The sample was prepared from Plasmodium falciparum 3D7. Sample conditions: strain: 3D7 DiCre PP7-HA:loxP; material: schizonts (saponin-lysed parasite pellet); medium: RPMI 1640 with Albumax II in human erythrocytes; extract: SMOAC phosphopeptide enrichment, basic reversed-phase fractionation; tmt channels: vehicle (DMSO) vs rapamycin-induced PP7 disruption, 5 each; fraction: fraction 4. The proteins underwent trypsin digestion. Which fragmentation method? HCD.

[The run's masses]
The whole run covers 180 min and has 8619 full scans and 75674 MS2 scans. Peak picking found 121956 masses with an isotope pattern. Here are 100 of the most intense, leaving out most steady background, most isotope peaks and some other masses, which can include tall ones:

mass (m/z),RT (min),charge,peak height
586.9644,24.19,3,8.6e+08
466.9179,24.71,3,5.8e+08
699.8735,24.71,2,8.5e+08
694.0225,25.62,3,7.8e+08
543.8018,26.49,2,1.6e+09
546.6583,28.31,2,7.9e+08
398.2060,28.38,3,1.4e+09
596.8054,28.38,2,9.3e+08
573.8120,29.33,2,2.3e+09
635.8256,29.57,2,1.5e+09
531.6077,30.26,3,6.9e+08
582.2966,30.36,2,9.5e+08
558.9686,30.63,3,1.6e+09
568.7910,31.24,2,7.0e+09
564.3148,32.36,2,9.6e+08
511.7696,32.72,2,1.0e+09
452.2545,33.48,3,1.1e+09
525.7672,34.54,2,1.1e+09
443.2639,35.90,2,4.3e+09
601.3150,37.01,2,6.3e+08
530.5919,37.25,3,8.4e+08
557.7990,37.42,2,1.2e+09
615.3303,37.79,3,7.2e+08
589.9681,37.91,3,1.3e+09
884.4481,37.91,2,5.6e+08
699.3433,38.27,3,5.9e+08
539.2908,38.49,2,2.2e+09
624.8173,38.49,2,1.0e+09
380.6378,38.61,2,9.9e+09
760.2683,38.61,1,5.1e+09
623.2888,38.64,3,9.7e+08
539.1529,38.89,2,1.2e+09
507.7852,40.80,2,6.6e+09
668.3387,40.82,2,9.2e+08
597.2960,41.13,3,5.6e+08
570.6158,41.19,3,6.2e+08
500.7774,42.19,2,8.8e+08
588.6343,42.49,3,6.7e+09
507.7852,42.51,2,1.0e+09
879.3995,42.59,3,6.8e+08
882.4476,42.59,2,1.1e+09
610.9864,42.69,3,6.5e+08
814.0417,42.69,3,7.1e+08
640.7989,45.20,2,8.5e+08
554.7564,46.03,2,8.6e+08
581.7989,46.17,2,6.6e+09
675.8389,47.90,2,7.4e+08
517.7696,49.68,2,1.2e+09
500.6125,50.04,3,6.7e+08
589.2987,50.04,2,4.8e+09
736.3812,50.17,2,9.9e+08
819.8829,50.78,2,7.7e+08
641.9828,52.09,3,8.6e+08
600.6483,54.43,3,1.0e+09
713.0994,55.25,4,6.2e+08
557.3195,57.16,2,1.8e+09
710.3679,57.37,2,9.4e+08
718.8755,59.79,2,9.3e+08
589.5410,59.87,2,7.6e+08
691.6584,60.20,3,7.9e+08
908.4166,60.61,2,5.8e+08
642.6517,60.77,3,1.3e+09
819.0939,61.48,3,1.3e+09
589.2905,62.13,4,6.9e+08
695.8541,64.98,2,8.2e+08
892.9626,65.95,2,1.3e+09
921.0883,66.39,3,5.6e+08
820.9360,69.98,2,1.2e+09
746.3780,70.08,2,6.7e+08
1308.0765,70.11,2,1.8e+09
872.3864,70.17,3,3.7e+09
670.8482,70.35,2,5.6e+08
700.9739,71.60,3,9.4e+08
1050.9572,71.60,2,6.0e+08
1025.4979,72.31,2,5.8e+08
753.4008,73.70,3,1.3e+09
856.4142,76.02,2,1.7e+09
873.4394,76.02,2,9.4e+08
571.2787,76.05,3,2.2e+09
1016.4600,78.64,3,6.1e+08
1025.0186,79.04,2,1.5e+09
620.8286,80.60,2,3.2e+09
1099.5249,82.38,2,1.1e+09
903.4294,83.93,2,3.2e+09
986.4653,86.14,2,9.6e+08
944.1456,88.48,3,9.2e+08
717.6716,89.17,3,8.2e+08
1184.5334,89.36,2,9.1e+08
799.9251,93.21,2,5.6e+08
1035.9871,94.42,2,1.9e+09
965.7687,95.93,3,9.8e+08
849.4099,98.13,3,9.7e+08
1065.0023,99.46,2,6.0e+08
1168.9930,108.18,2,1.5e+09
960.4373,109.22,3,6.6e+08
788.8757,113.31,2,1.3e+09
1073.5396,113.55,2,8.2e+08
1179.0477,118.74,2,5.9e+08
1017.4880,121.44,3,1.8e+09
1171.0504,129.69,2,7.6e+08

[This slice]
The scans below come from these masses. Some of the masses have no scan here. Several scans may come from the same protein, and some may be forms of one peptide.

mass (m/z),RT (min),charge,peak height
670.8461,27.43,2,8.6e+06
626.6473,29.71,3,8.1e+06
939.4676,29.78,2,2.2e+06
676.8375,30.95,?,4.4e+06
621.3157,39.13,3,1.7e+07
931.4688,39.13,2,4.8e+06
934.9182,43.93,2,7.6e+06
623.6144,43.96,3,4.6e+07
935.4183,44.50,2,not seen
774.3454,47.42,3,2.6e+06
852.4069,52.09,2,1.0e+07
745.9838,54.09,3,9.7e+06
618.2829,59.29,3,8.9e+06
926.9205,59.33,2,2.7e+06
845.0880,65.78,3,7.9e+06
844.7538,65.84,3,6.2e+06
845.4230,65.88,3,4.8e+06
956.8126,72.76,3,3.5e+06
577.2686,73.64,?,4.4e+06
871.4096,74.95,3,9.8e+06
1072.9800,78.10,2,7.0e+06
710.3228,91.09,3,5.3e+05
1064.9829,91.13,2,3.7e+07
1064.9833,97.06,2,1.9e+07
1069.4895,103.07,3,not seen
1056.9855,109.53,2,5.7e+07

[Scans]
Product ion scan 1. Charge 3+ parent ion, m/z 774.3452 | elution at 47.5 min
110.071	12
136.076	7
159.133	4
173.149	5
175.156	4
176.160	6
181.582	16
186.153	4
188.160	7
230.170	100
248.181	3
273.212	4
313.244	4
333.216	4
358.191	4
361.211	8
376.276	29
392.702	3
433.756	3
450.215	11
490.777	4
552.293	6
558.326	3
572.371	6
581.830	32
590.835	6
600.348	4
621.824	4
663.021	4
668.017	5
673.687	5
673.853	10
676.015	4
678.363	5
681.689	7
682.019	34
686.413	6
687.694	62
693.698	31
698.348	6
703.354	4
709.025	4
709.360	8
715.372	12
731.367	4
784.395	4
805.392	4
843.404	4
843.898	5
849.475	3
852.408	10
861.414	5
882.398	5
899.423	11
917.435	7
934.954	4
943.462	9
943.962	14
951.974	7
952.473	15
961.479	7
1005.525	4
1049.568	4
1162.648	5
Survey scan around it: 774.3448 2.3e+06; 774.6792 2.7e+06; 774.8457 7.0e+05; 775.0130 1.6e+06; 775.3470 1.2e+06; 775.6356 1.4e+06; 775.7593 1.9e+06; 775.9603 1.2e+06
Likeliest peptide: [TMT6plex]-MM[Oxidation]RDS[Phospho]DLS[Phospho]NYNGRK[TMT6plex], probability 75%; else [TMT6plex]-M[Oxidation]MRDS[Phospho]DLS[Phospho]NYNGRK[TMT6plex], probability 10%
Protein: Secreted ookinete protein, putative (PF3D7_0108700, Q8I255)
Marked peaks for the leading candidate: imm. Y (136.076) | whole tag (230.170) | a1 (333.216) | b1 (361.211) | y1 (376.276) | y5^2 (433.756) | y6^2 (490.777) | y3-NH3 (572.371) | y8-H3PO4^2 (581.830) | b3-CH4SO (600.348) | y8-H2O^2 (621.824) | y4-NH3 (686.413) | b4-CH4SO (715.372) | y5-NH3 (849.475) | y7-H3PO4 (1049.568) | y8-H3PO4 (1162.648)

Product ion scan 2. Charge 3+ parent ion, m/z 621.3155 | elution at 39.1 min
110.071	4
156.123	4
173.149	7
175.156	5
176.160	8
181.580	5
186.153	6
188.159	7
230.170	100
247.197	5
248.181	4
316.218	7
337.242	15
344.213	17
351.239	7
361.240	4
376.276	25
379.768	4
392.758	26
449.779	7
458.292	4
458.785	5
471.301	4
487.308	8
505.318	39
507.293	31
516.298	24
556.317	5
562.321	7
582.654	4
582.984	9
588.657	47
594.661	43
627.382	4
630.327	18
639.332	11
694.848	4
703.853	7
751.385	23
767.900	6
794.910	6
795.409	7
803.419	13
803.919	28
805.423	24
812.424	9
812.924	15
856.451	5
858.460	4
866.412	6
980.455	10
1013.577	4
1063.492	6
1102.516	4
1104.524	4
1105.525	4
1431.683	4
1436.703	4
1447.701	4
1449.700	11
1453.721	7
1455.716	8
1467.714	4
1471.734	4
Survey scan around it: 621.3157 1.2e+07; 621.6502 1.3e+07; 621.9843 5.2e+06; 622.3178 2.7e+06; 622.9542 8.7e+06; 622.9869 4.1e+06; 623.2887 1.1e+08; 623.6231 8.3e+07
Likeliest peptide: [TMT6plex]-NK[TMT6plex]T[Phospho]NDMDEK[TMT6plex], probability 99%
Protein: Secreted ookinete protein, putative (PF3D7_0108700, Q8I255)
Marked peaks: whole tag (230.170) | a1 (316.218) | b1 (344.213) | b2^2 (351.239) | y1 (376.276) | b3-H3PO4^2 (392.758) | b4-H3PO4^2 (449.779) | y2-H2O (487.308) | y2 (505.318) | b5-H3PO4^2 (507.293) | p-H3PO4^3 (588.657) | b7-H3PO4^2 (630.327) | b8-H3PO4^2 (694.848) | y4 (751.385) | y5 (866.412) | y6 (980.455) | b5-H3PO4 (1013.577) | y7-H3PO4 (1063.492)

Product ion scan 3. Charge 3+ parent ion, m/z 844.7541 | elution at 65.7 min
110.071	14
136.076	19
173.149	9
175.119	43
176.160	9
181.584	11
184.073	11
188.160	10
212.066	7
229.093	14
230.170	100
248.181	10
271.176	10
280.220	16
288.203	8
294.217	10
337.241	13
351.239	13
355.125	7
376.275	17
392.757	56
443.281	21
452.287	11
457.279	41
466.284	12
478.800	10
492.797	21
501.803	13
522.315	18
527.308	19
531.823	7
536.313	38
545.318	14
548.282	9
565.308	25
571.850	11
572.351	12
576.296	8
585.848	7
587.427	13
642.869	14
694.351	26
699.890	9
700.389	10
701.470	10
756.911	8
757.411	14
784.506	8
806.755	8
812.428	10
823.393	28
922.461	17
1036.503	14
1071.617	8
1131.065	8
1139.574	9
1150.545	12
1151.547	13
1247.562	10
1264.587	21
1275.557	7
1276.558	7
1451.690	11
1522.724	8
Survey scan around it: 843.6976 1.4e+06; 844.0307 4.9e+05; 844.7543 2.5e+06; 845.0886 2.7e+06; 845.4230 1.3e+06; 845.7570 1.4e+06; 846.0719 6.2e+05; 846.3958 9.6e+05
Likeliest peptide: [TMT6plex]-K[TMT6plex]NT[Phospho]EASVNNNVEENYLR, probability 70%; else [TMT6plex]-K[TMT6plex]NTEAS[Phospho]VNNNVEENYLR, probability 25%
Protein: Secreted ookinete protein, putative (PF3D7_0108700, Q8I255)
Marked peaks for the leading candidate: imm. Y (136.076) | y1 (175.119) | NN internal (229.093) | whole tag (230.170) | y2-NH3 (271.176) | y2 (288.203) | b1^2 (294.217) | b2^2 (351.239) | b3-H3PO4^2 (392.757) | b4-H3PO4^2 (457.279) | b5-H3PO4^2 (492.797) | b6-H3PO4^2 (536.313) | y4-NH3 (548.282) | y4 (565.308) | b6-H2O^2 (576.296) | b7-H3PO4^2 (585.848) | b1 (587.427) | b8-H3PO4^2 (642.869) | y5 (694.351) | b9-H3PO4^2 (699.890) | b9-H3PO4^2 isotope (700.389) | b2 (701.470) | b10-H3PO4^2 (756.911) | b10-H3PO4^2 isotope (757.411) | b3-H3PO4 (784.506) | y6 (823.393) | y7 (922.461) | y8 (1036.503) | b6-H3PO4 (1071.617) | y9 (1150.545) | y9 isotope (1151.547) | y10-NH3 (1247.562) | y10 (1264.587)

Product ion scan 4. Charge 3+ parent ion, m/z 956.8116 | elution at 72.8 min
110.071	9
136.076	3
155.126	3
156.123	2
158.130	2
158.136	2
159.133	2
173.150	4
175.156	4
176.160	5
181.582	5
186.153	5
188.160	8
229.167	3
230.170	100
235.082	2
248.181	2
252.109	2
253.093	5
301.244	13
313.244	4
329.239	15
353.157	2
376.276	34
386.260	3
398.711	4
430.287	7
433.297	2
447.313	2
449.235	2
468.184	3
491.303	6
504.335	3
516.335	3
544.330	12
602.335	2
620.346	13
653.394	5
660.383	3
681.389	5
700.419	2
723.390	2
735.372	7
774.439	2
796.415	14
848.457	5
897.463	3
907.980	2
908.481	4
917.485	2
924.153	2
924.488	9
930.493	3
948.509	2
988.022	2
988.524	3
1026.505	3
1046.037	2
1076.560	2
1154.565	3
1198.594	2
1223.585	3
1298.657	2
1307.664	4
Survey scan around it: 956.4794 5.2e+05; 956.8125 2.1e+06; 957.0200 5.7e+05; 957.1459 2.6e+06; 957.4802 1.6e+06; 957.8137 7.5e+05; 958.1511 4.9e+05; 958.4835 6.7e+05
Likeliest peptide: [TMT6plex]-VTNHDTEQS[Phospho]VENK[TMT6plex]LDEDK[TMT6plex], probability 99%
Protein: Secreted ookinete protein, putative (PF3D7_0108700, Q8I255)
Marked peaks: imm. H (110.071) | whole tag (230.170) | NH internal (252.109) | HD internal (253.093) | a1 (301.244) | b1 (329.239) | TNH internal (353.157) | y1 (376.276) | b5^2 (398.711) | b2 (430.287) | b6^2 (449.235) | TNHD internal (468.184) | y2 (491.303) | a3 (516.335) | b3 (544.330) | y3-H2O (602.335) | y3 (620.346) | a4 (653.394) | y7^2 (660.383) | b4 (681.389) | VENK[TMT6plex] internal (700.419) | y4 (735.372) | y9^2 (774.439) | b5 (796.415) | y5 (848.457) | b6 (897.463) | p-H3PO4^3 (924.153) | y13-H3PO4^2 (988.022) | y13-H3PO4^2 isotope (988.524) | b7 (1026.505) | b8 (1154.565) | b9-H3PO4 (1223.585)

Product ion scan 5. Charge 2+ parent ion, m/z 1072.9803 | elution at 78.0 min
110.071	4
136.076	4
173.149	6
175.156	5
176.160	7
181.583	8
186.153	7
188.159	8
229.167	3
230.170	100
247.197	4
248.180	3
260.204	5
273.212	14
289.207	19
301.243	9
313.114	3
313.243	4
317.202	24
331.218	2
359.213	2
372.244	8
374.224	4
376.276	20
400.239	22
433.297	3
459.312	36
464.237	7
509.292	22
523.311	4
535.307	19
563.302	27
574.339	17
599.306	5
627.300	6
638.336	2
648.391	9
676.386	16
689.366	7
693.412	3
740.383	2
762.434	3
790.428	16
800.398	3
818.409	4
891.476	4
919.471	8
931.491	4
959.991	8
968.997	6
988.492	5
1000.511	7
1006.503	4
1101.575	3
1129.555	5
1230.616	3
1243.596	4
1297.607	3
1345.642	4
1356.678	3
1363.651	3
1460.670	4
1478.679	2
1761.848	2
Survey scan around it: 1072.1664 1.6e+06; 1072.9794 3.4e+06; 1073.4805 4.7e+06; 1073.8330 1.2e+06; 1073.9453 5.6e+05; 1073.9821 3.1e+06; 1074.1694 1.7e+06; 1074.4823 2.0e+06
Likeliest peptide: [TMT6plex]-SM[Oxidation]YLNES[Phospho]LEDDM[Oxidation]K[TMT6plex], probability 99%
Protein: Secreted ookinete protein, putative (PF3D7_0108700, Q8I255)
Marked peaks: imm. Y (136.076) | whole tag (230.170) | a1 (289.207) | b1 (317.202) | y1 (376.276) | b2-CH4SO (400.239) | y2-CH4SO (459.312) | b2 (464.237) | y2 (523.311) | b3-CH4SO (563.302) | y3-CH4SO (574.339) | a3 (599.306) | b3 (627.300) | y3 (638.336) | b4-CH4SO (676.386) | y4-CH4SO (689.366) | b4 (740.383) | b5-CH4SO (790.428) | y5-CH4SO (818.409) | b6-CH4SO (919.471) | y6-CH4SO (931.491)

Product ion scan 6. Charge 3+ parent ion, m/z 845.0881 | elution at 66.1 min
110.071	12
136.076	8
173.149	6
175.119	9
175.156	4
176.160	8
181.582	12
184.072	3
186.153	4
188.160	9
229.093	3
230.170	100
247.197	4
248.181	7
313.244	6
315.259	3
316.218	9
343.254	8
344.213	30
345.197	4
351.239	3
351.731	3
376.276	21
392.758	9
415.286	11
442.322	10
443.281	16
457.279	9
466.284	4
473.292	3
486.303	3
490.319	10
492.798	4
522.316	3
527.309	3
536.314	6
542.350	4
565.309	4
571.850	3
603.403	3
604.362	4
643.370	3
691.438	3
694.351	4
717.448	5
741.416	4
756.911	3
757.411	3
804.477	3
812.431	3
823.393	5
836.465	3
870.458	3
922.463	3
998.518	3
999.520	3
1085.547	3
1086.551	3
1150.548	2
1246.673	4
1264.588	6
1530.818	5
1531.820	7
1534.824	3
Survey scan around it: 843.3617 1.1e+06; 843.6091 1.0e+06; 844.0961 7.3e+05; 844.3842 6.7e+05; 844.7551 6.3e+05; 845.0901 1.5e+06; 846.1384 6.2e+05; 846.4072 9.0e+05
Likeliest peptide: [TMT6plex]-K[TMT6plex]NT[Phospho]EASVNNNVEENYLR as its M+1 isotope, probability 98%
Protein: Secreted ookinete protein, putative (PF3D7_0108700, Q8I255)
Marked peaks: imm. Y (136.076) | y1 (175.119) | whole tag (230.170) | b2^2 (351.239) | b3-H3PO4^2 (392.758) | b4-H3PO4^2 (457.279) | b5-H3PO4^2 (492.798) | b6-H3PO4^2 (536.314) | y4 (565.309) | y5 (694.351) | b10-H3PO4^2 (756.911) | b10-H3PO4^2 isotope (757.411) | y6 (823.393) | y7 (922.463) | y9 (1150.548) | y10 (1264.588)

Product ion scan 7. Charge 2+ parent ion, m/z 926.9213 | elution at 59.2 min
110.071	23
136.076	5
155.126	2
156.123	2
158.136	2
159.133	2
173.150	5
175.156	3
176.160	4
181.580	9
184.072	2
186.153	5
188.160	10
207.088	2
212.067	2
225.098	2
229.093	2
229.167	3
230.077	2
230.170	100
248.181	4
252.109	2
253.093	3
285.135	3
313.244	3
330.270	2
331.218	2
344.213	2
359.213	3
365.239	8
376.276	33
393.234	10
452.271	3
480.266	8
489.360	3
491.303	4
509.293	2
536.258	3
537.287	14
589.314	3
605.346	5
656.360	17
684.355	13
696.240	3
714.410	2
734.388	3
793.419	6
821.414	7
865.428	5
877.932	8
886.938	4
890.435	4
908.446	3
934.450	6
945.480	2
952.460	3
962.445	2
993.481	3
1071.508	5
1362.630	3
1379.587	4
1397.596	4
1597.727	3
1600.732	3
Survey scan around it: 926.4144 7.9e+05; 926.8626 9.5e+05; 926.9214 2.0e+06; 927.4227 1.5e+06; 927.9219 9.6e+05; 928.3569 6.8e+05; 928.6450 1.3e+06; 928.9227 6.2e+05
Likeliest peptide: [TMT6plex]-YSGFHS[Phospho]MENDK[TMT6plex], probability 99%
Protein: Secreted ookinete protein, putative (PF3D7_0108700, Q8I255)
Marked peaks: imm. H (110.071) | imm. Y (136.076) | ND internal (230.077) | whole tag (230.170) | FH internal (285.135) | a1 (365.239) | y1 (376.276) | b1 (393.234) | a2 (452.271) | b2 (480.266) | y2 (491.303) | a3 (509.293) | y7-H3PO4^2 (536.258) | b3 (537.287) | y3 (605.346) | a4 (656.360) | b4 (684.355) | y4 (734.388) | a5 (793.419) | b5 (821.414) | y5 (865.428) | p-H3PO4^2 (877.932) | b6-H3PO4 (890.435) | y6-H3PO4 (934.450) | y7-H3PO4 (1071.508) | y10-H3PO4 (1362.630) | b10-H3PO4 (1379.587)

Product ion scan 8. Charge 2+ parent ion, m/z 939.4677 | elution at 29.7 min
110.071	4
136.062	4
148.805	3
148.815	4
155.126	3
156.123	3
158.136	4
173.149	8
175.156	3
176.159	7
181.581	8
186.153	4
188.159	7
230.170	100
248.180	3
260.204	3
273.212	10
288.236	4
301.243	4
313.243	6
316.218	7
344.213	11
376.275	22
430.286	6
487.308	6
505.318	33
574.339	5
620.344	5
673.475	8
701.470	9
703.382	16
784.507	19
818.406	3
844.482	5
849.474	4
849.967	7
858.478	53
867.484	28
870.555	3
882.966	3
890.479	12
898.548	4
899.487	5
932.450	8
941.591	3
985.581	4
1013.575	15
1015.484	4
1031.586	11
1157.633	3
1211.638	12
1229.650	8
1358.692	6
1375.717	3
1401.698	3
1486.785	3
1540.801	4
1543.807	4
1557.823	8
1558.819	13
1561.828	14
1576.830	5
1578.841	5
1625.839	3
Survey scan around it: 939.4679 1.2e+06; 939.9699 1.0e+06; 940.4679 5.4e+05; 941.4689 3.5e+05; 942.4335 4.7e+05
Compared with scan 2, this peptide measures about 16.00 Da heavier. Shared peaks include that scan's b1, y1 and y2.
Likeliest peptide: [TMT6plex]-NK[TMT6plex]T[Phospho]NDM[Oxidation]DEK[TMT6plex], probability 99%
Protein: Secreted ookinete protein, putative (PF3D7_0108700, Q8I255)
Marked peaks: whole tag (230.170) | a1 (316.218) | b1 (344.213) | y1 (376.275) | y2-H2O (487.308) | y2 (505.318) | y3 (620.344) | a2 (673.475) | b2 (701.470) | y4-CH4SO (703.382) | b3-H3PO4 (784.507) | y5-CH4SO (818.406) | p-H3PO4^2 (890.479) | b4-H3PO4 (898.548) | y6-CH4SO (932.450) | b5-H3PO4 (1013.575)

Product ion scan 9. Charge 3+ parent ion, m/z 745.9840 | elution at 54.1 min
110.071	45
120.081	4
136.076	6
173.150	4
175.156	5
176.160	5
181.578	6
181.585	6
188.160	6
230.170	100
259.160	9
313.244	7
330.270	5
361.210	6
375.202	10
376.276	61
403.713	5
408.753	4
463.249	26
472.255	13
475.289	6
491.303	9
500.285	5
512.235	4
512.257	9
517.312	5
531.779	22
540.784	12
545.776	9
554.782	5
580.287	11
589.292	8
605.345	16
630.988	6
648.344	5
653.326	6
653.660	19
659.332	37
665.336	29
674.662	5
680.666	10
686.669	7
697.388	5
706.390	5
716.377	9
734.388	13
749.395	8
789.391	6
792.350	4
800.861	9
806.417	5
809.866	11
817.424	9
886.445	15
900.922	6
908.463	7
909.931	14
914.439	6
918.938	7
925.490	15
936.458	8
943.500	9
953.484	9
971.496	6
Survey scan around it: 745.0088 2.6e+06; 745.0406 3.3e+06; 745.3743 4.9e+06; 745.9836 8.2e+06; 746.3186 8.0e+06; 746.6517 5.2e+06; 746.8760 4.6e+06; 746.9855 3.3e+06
Against scan 7, this peptide measures about 383.10 Da heavier. Shared peaks include that scan's y1, y2, y3 and y4.
Likeliest peptide: [TMT6plex]-MRYS[Phospho]GFHS[Phospho]M[Oxidation]ENDK[TMT6plex], probability 99%
Protein: Secreted ookinete protein, putative (PF3D7_0108700, Q8I255)
Marked peaks: imm. H (110.071) | imm. F (120.081) | imm. Y (136.076) | whole tag (230.170) | b2^2 (259.160) | b1 (361.210) | b4-H3PO4^2 (375.202) | y1 (376.276) | b5-H3PO4^2 (403.713) | y2 (491.303) | b2-NH3 (500.285) | b2 (517.312) | b7-H3PO4^2 (545.776) | y3 (605.345) | y4-H2O (716.377) | y4 (734.388) | b4-H3PO4 (749.395) | b5-H3PO4 (806.417) | y5-CH4SO (817.424) | b6-H3PO4 (953.484)

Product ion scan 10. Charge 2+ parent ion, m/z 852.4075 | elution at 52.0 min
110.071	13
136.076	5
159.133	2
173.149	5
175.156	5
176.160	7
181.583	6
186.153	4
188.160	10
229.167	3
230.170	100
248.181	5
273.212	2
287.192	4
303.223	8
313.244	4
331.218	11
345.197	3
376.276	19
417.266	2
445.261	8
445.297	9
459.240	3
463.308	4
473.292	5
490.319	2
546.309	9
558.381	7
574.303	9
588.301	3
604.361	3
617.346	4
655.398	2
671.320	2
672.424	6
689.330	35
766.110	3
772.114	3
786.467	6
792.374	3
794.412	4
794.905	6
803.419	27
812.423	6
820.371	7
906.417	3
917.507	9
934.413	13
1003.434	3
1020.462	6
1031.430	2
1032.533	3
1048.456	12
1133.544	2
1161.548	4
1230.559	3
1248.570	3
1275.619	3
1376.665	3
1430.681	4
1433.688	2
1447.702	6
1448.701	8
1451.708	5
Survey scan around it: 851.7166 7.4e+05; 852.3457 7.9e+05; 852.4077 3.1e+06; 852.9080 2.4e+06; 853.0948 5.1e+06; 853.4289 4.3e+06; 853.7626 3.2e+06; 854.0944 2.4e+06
Likeliest peptide: [TMT6plex]-TNEDMNNIS[Phospho]K[TMT6plex], probability 99%
Protein: Secreted ookinete protein, putative (PF3D7_0108700, Q8I255)
Marked peaks: whole tag (230.170) | a1 (303.223) | b1 (331.218) | y1 (376.276) | a2 (417.266) | b2 (445.261) | y2-H3PO4 (445.297) | a3 (546.309) | y3-H3PO4 (558.381) | b3 (574.303) | b4-H2O (671.320) | y4-H3PO4 (672.424) | b4 (689.330) | y5-H3PO4 (786.467) | a5 (792.374) | p-H3PO4^2 (803.419) | b5 (820.371) | a6 (906.417) | y6-H3PO4 (917.507) | b6 (934.413) | a7 (1020.462) | b7-NH3 (1031.430) | y7-H3PO4 (1032.533) | b7 (1048.456) | a8 (1133.544) | b8 (1161.548) | b9-H3PO4 (1230.559) | y9-H3PO4 (1275.619)

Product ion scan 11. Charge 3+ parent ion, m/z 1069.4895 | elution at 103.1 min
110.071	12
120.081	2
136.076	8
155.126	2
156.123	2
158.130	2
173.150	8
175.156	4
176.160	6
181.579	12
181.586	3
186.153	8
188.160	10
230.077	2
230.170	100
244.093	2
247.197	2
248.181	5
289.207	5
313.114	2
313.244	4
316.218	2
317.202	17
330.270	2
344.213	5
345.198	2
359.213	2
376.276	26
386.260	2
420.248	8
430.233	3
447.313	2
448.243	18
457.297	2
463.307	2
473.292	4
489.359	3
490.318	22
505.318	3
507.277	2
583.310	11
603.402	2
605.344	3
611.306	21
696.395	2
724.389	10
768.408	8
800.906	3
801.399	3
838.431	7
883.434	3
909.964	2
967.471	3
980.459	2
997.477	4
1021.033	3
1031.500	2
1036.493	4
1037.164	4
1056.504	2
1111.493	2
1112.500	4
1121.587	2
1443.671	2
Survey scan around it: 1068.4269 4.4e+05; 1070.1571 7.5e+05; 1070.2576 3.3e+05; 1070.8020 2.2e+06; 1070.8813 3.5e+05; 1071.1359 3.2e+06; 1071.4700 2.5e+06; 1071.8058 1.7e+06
Likeliest peptide: [TMT6plex]-SMYLNES[Phospho]LEDDMK[TMT6plex]N[Deamidated]NDYDNK[TMT6plex], probability 90%
Protein: Secreted ookinete protein, putative (PF3D7_0108700, Q8I255)
Marked peaks: imm. Y (136.076) | N[Deamidated]N internal (230.077) | whole tag (230.170) | NE internal (244.093) | a1 (289.207) | b1 (317.202) | y1 (376.276) | a2 (420.248) | b2-H2O (430.233) | b2 (448.243) | y2-NH3 (473.292) | y2 (490.318) | a3 (583.310) | y3 (605.344) | b3 (611.306) | a4 (696.395) | b4 (724.389) | y4 (768.408) | y9^2 (800.906) | b5 (838.431) | y5 (883.434) | b6 (967.471) | y12^2 (980.459) | y6 (997.477) | b7-H3PO4 (1036.493) | b14-H3PO4^2 (1056.504) | y14-H2O^2 (1111.493) | y7 (1112.500)

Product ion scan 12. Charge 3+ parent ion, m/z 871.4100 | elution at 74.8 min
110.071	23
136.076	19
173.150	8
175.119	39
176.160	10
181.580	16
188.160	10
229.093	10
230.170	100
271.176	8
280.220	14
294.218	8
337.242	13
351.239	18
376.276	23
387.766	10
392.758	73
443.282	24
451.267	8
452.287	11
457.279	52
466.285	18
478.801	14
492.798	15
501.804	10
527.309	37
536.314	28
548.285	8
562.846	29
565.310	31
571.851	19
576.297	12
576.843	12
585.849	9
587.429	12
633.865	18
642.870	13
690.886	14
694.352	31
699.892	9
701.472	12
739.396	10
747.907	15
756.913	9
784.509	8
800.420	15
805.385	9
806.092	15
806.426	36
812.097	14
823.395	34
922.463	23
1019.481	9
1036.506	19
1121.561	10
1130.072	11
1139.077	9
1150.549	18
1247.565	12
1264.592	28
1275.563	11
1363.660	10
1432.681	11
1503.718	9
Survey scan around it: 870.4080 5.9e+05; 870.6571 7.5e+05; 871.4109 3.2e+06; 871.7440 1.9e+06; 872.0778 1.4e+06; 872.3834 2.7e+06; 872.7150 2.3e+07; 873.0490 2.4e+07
Likeliest peptide: [TMT6plex]-K[TMT6plex]NT[Phospho]EAS[Phospho]VNNNVEENYLR, probability 99%
Protein: Secreted ookinete protein, putative (PF3D7_0108700, Q8I255)
Marked peaks: imm. Y (136.076) | y1 (175.119) | NN internal (229.093) | whole tag (230.170) | y2-NH3 (271.176) | b1^2 (294.218) | b2^2 (351.239) | b3-H3PO4^2 (392.758) | y3 (451.267) | b4-H3PO4^2 (457.279) | b5-H3PO4^2 (492.798) | y4-NH3 (548.285) | y4 (565.310) | b6-H3PO4^2 (576.297) | b1 (587.429) | y5 (694.352) | b2 (701.472) | b3-H3PO4 (784.509) | y6-H2O (805.385) | y6 (823.395) | y7 (922.463) | y8-NH3 (1019.481) | y8 (1036.506) | y9 (1150.549) | y10-NH3 (1247.565) | y10 (1264.592) | y11 (1363.660) | y12-H3PO4 (1432.681) | y13-H3PO4 (1503.718)

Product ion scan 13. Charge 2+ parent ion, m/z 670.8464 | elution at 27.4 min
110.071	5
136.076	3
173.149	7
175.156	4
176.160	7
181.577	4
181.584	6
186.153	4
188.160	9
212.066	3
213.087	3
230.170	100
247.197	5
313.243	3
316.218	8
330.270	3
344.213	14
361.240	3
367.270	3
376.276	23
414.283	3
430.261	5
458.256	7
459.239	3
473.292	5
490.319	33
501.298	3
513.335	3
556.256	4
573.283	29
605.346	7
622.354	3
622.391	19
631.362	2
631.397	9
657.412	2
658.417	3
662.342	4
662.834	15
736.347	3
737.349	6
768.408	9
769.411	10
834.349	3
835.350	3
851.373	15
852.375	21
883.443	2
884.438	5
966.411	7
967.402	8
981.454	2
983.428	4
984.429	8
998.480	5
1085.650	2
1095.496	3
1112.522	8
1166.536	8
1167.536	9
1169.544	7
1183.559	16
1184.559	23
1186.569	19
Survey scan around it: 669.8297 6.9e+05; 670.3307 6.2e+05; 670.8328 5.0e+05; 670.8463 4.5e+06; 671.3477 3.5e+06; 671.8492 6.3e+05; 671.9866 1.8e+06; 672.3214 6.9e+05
Compared with scan 11, the neutral mass is about 1865.77 Da lighter. The peaks in common include scan 11's y1, y2, y3, y4 and y5.
Likeliest peptide: [TMT6plex]-NNDYDNK[TMT6plex], probability 99%
Protein: Secreted ookinete protein, putative (PF3D7_0108700, Q8I255)
Marked peaks: imm. Y (136.076) | whole tag (230.170) | a1 (316.218) | b1 (344.213) | y1 (376.276) | a2 (430.261) | b2 (458.256) | y2-NH3 (473.292) | y2 (490.319) | b3-NH3 (556.256) | b3 (573.283) | y3 (605.346) | b4 (736.347) | y4 (768.408) | b5-NH3 (834.349) | b5 (851.373) | y5 (883.443)

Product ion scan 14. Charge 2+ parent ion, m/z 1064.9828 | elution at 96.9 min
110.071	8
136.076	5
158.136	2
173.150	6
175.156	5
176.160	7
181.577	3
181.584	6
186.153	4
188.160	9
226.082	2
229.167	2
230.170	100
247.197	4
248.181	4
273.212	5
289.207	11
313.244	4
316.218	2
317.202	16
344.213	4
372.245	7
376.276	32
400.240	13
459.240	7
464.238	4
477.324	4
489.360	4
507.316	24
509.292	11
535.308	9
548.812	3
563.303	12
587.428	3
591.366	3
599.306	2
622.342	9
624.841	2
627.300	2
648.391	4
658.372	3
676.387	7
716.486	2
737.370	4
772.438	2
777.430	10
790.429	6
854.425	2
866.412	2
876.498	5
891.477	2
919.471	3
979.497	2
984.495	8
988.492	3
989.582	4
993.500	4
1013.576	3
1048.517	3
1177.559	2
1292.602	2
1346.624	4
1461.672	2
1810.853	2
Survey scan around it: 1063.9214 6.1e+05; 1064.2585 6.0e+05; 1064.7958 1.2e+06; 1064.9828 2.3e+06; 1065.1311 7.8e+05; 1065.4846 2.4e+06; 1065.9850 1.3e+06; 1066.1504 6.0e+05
Compared with scan 5, the neutral mass is about 15.99 Da lighter. Recurring here: scan 5's b1, b2, b3 and y1. Moved by the same mass: scan 5's y2 to 507.316, y3 to 622.342.
Likeliest peptide: [TMT6plex]-SM[Oxidation]YLNES[Phospho]LEDDMK[TMT6plex], probability 99%
Protein: Secreted ookinete protein, putative (PF3D7_0108700, Q8I255)
Marked peaks: imm. Y (136.076) | whole tag (230.170) | a1 (289.207) | b1 (317.202) | y1 (376.276) | b2-CH4SO (400.240) | b2 (464.238) | y2 (507.316) | b3-CH4SO (563.303) | a3 (599.306) | y3 (622.342) | b3 (627.300) | b4-CH4SO (676.387) | y4 (737.370) | b5-CH4SO (790.429) | b5 (854.425) | y5 (866.412) | b6-CH4SO (919.471) | y6 (979.497) | y7-H3PO4 (1048.517) | y8-H3PO4 (1177.559)

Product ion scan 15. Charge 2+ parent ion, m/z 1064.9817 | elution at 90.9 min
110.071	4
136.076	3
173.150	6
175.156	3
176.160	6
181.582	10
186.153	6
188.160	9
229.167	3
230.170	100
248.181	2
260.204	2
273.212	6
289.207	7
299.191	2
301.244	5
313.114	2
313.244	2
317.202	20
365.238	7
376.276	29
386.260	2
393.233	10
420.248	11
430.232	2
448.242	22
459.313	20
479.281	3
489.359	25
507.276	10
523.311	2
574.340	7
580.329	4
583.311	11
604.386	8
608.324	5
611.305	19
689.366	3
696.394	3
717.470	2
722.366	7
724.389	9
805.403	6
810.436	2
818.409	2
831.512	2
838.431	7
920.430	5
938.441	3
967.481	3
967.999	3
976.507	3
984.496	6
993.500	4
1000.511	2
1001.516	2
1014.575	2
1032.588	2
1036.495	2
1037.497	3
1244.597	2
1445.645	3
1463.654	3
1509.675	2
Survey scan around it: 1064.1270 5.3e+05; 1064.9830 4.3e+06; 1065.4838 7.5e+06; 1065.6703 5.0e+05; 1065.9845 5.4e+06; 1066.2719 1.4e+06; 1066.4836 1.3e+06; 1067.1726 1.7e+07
Against scan 5, this peptide measures about 16.00 Da lighter. Shared peaks include scan 5's b1, y1 and y2. Moved by the same mass: scan 5's b2 to 448.242, b3 to 611.305, b4 to 724.389.
Likeliest peptide: [TMT6plex]-SMYLNES[Phospho]LEDDM[Oxidation]K[TMT6plex], probability 99%
Protein: Secreted ookinete protein, putative (PF3D7_0108700, Q8I255)
Marked peaks: imm. Y (136.076) | whole tag (230.170) | a1 (289.207) | b1 (317.202) | y1 (376.276) | a2 (420.248) | b2-H2O (430.232) | b2 (448.242) | y2-CH4SO (459.313) | y2 (523.311) | y3-CH4SO (574.340) | a3 (583.311) | b3 (611.305) | y4-CH4SO (689.366) | a4 (696.394) | b4 (724.389) | a5 (810.436) | y5-CH4SO (818.409) | b5 (838.431) | b6 (967.481) | b7-H3PO4 (1036.495) | b7-H3PO4 isotope (1037.497)

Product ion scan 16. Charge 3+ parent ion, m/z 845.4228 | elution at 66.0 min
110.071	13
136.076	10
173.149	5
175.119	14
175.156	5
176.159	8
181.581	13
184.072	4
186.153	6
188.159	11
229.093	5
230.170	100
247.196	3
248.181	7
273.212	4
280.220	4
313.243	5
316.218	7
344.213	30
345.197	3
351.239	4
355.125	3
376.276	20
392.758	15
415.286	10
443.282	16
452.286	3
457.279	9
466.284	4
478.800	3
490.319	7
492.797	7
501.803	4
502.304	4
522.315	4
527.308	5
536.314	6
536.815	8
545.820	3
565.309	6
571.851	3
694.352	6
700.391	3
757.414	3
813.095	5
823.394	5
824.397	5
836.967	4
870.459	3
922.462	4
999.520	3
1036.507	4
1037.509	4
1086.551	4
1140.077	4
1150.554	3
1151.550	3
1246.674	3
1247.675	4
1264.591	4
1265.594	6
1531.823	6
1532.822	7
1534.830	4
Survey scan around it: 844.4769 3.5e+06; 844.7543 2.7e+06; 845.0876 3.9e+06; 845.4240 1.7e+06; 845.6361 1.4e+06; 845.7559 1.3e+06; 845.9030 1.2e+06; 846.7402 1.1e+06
Likeliest peptide: [TMT6plex]-K[TMT6plex]NT[Phospho]EASVNNNVEENYLR as its M+2 isotope, probability 90%; else [TMT6plex]-K[TMT6plex]NTEAS[Phospho]VNNNVEENYLR as its M+2 isotope, probability 10%
Protein: Secreted ookinete protein, putative (PF3D7_0108700, Q8I255)
Marked peaks for the leading candidate: imm. Y (136.076) | y1 (175.119) | whole tag (230.170) | b2^2 (351.239) | b3-H3PO4^2 (392.758) | b4-H3PO4^2 (457.279) | b5-H3PO4^2 (492.797) | b6-H3PO4^2 (536.314) | b6-H3PO4^2 isotope (536.815) | y4 (565.309) | y5 (694.352) | y6 (823.394) | y6 isotope (824.397) | y7 (922.462) | y8 (1036.507) | y8 isotope (1037.509) | y9 (1150.554) | y9 isotope (1151.550) | y10 (1264.591) | y10 isotope (1265.594)

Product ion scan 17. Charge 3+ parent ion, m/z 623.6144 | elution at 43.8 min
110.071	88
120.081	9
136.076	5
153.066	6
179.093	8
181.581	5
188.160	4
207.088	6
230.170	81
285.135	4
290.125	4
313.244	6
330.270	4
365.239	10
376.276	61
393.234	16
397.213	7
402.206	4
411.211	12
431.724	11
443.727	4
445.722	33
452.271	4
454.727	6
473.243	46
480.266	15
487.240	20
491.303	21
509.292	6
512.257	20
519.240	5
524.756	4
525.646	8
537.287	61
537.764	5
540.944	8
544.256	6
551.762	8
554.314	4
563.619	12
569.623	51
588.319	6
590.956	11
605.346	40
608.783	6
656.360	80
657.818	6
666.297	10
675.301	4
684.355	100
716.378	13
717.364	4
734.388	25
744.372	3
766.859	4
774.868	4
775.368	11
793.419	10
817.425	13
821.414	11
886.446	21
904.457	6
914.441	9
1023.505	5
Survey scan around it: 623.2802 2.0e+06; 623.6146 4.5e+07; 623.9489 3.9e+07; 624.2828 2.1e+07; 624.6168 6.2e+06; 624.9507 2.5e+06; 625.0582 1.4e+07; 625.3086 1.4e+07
Against scan 7, the neutral mass is about 15.99 Da heavier. Recurring here: that scan's b2, b3, b4, b5, y1, y2, y3 and y4.
Likeliest peptide: [TMT6plex]-YSGFHS[Phospho]M[Oxidation]ENDK[TMT6plex], probability 99%
Protein: Secreted ookinete protein, putative (PF3D7_0108700, Q8I255)
Marked peaks: imm. H (110.071) | imm. F (120.081) | imm. Y (136.076) | whole tag (230.170) | FH internal (285.135) | a1 (365.239) | y1 (376.276) | b1 (393.234) | b5-H2O^2 (402.206) | b5^2 (411.211) | b6-H3PO4^2 (445.722) | a2 (452.271) | b2 (480.266) | y2 (491.303) | a3 (509.292) | b7-H3PO4^2 (519.240) | b3 (537.287) | y7-H3PO4^2 (544.256) | y3-NH3 (588.319) | p-H3PO4^3 (590.956) | y3 (605.346) | a4 (656.360) | b4 (684.355) | y4-H2O (716.378) | y4-NH3 (717.364) | y4 (734.388) | a5 (793.419) | y5-CH4SO (817.425) | b5 (821.414)

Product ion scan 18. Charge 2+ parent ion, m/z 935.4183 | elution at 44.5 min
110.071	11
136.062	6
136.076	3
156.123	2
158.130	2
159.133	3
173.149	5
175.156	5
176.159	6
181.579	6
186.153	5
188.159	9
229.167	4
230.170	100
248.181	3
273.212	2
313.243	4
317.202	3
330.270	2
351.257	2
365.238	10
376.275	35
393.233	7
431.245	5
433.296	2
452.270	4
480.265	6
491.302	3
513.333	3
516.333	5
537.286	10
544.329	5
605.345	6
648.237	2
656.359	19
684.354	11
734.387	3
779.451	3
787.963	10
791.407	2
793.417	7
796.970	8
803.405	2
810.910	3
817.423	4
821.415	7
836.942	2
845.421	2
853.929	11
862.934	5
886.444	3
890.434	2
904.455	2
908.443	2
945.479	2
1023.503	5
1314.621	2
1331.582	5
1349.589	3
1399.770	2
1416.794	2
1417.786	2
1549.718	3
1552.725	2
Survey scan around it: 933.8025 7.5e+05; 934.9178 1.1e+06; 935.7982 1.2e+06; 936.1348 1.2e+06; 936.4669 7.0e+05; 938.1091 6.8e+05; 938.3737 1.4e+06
Likeliest peptide: [TMT6plex]-YSGFHS[Phospho]M[Oxidation]ENDK[TMT6plex] as its M+1 isotope, probability 99%
Protein: Secreted ookinete protein, putative (PF3D7_0108700, Q8I255)
Marked peaks: imm. H (110.071) | imm. Y (136.076) | whole tag (230.170) | a1 (365.238) | y1 (376.275) | b1 (393.233) | a2 (452.270) | b2 (480.265) | y2 (491.302) | b3 (537.286) | y3 (605.345) | a4 (656.359) | b4 (684.354) | y4 (734.387) | a5 (793.417) | b5-H2O (803.405) | y5-CH4SO (817.423) | b5 (821.415) | b6-H3PO4 (890.434)

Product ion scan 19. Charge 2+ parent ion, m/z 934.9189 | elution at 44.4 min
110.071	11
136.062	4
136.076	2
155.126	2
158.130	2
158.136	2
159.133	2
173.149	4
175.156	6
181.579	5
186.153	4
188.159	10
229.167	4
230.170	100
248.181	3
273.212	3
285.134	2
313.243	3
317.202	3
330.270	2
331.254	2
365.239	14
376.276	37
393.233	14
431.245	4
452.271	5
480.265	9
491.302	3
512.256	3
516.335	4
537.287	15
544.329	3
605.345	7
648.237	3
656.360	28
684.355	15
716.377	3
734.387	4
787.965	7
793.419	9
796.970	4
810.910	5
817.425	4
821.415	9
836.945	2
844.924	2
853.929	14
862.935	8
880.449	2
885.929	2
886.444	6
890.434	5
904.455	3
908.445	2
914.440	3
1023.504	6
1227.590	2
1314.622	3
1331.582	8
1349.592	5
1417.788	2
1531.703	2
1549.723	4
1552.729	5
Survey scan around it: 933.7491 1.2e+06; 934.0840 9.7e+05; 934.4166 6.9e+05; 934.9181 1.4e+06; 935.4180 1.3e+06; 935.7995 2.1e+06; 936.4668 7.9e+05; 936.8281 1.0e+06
Same neutral mass as scan 17, at another charge. Shared peaks include that scan's b2, b3, b4, b5, y1, y2, y3 and y4.
Likeliest peptide: [TMT6plex]-YSGFHS[Phospho]M[Oxidation]ENDK[TMT6plex], probability 99%
Protein: Secreted ookinete protein, putative (PF3D7_0108700, Q8I255)
Marked peaks: imm. H (110.071) | imm. Y (136.076) | whole tag (230.170) | a1 (365.239) | y1 (376.276) | b1 (393.233) | a2 (452.271) | b2 (480.265) | y2 (491.302) | b3 (537.287) | y3 (605.345) | a4 (656.360) | b4 (684.355) | y4-H2O (716.377) | y4 (734.387) | a5 (793.419) | y5-CH4SO (817.425) | b5 (821.415) | p-H3PO4^2 (885.929) | b6-H3PO4 (890.434)

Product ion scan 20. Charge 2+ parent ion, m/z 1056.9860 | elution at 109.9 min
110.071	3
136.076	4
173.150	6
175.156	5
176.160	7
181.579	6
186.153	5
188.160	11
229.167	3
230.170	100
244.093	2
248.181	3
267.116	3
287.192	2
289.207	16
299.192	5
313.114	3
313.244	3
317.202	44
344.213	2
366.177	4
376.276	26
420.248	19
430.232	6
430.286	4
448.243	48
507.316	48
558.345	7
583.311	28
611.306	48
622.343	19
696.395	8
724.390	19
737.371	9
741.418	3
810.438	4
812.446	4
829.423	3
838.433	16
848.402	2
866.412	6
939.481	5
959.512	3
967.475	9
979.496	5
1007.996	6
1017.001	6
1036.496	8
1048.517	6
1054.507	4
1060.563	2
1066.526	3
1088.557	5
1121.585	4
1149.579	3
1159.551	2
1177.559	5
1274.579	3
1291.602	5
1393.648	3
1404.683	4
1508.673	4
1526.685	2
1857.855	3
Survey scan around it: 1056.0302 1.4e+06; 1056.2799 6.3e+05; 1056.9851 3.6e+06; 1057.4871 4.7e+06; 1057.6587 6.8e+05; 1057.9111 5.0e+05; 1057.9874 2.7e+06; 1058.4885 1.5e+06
Relative to scan 15, this peptide measures about 15.99 Da lighter. Recurring here: scan 15's b1, b2, b3, b4, b5, b6 and y1. Moved by the same mass: that scan's y2 to 507.316.
Likeliest peptide: [TMT6plex]-SMYLNES[Phospho]LEDDMK[TMT6plex], probability 99%
Protein: Secreted ookinete protein, putative (PF3D7_0108700, Q8I255)
Marked peaks: imm. Y (136.076) | whole tag (230.170) | NE internal (244.093) | a1 (289.207) | b1 (317.202) | y1 (376.276) | a2 (420.248) | b2-H2O (430.232) | b2 (448.243) | y2 (507.316) | a3 (583.311) | b3 (611.306) | y3 (622.343) | a4 (696.395) | b4 (724.390) | y4 (737.371) | a5 (810.438) | b5 (838.433) | y5-H2O (848.402) | y5 (866.412) | a6 (939.481) | b6 (967.475) | y6 (979.496) | p-H3PO4^2 (1007.996) | b7-H3PO4 (1036.496) | y7-H3PO4 (1048.517) | b8-H3PO4 (1149.579) | y8-H3PO4 (1177.559) | y9-H3PO4 (1291.602) | b10-H3PO4 (1393.648) | y10-H3PO4 (1404.683) | b11-H3PO4 (1508.673)

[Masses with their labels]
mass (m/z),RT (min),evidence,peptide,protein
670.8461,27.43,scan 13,[TMT6plex]-NNDYDNK[TMT6plex],"Secreted ookinete protein, putative (Q8I255)"
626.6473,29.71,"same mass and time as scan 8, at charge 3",[TMT6plex]-NK[TMT6plex]T[Phospho]NDM[Oxidation]DEK[TMT6plex],"Secreted ookinete protein, putative (Q8I255)"
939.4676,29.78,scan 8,[TMT6plex]-NK[TMT6plex]T[Phospho]NDM[Oxidation]DEK[TMT6plex],"Secreted ookinete protein, putative (Q8I255)"
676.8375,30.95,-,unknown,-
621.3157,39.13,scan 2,[TMT6plex]-NK[TMT6plex]T[Phospho]NDMDEK[TMT6plex],"Secreted ookinete protein, putative (Q8I255)"
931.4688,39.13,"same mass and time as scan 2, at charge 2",[TMT6plex]-NK[TMT6plex]T[Phospho]NDMDEK[TMT6plex],"Secreted ookinete protein, putative (Q8I255)"
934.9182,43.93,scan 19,[TMT6plex]-YSGFHS[Phospho]M[Oxidation]ENDK[TMT6plex],"Secreted ookinete protein, putative (Q8I255)"
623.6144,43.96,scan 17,[TMT6plex]-YSGFHS[Phospho]M[Oxidation]ENDK[TMT6plex],"Secreted ookinete protein, putative (Q8I255)"
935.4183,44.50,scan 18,[TMT6plex]-YSGFHS[Phospho]M[Oxidation]ENDK[TMT6plex] as its M+1 isotope,"Secreted ookinete protein, putative (Q8I255)"
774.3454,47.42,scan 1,[TMT6plex]-MM[Oxidation]RDS[Phospho]DLS[Phospho]NYNGRK[TMT6plex] (site uncertain),"Secreted ookinete protein, putative (Q8I255)"
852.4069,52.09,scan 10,[TMT6plex]-TNEDMNNIS[Phospho]K[TMT6plex],"Secreted ookinete protein, putative (Q8I255)"
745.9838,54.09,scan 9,[TMT6plex]-MRYS[Phospho]GFHS[Phospho]M[Oxidation]ENDK[TMT6plex],"Secreted ookinete protein, putative (Q8I255)"
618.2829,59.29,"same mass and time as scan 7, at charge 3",[TMT6plex]-YSGFHS[Phospho]MENDK[TMT6plex],"Secreted ookinete protein, putative (Q8I255)"
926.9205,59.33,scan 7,[TMT6plex]-YSGFHS[Phospho]MENDK[TMT6plex],"Secreted ookinete protein, putative (Q8I255)"
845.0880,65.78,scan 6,[TMT6plex]-K[TMT6plex]NT[Phospho]EASVNNNVEENYLR as its M+1 isotope,"Secreted ookinete protein, putative (Q8I255)"
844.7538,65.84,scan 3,[TMT6plex]-K[TMT6plex]NT[Phospho]EASVNNNVEENYLR (site uncertain),"Secreted ookinete protein, putative (Q8I255)"
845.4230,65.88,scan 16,[TMT6plex]-K[TMT6plex]NT[Phospho]EASVNNNVEENYLR as its M+2 isotope (site uncertain),"Secreted ookinete protein, putative (Q8I255)"
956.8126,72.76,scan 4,[TMT6plex]-VTNHDTEQS[Phospho]VENK[TMT6plex]LDEDK[TMT6plex],"Secreted ookinete protein, putative (Q8I255)"
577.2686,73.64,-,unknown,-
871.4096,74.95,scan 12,[TMT6plex]-K[TMT6plex]NT[Phospho]EAS[Phospho]VNNNVEENYLR,"Secreted ookinete protein, putative (Q8I255)"
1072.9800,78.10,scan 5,[TMT6plex]-SM[Oxidation]YLNES[Phospho]LEDDM[Oxidation]K[TMT6plex],"Secreted ookinete protein, putative (Q8I255)"
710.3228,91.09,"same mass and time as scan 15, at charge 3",[TMT6plex]-SMYLNES[Phospho]LEDDM[Oxidation]K[TMT6plex],"Secreted ookinete protein, putative (Q8I255)"
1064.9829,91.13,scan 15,[TMT6plex]-SMYLNES[Phospho]LEDDM[Oxidation]K[TMT6plex],"Secreted ookinete protein, putative (Q8I255)"
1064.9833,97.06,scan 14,[TMT6plex]-SM[Oxidation]YLNES[Phospho]LEDDMK[TMT6plex],"Secreted ookinete protein, putative (Q8I255)"
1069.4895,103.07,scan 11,[TMT6plex]-SMYLNES[Phospho]LEDDMK[TMT6plex]N[Deamidated]NDYDNK[TMT6plex],"Secreted ookinete protein, putative (Q8I255)"
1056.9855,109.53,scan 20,[TMT6plex]-SMYLNES[Phospho]LEDDMK[TMT6plex],"Secreted ookinete protein, putative (Q8I255)"

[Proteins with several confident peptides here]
- Scans 1, 2, 3, 4, 5, 6, 7, 8, 9, 10, 11, 12, 13, 14, 15, 16, 17, 18, 19 and 20: 10 peptides of Secreted ookinete protein, putative (PF3D7_0108700, Q8I255). These scans cover residues 704-716, 865-898, 926-934, 1035-1051, 1054-1071 and 1092-1101 of its 1152 residues.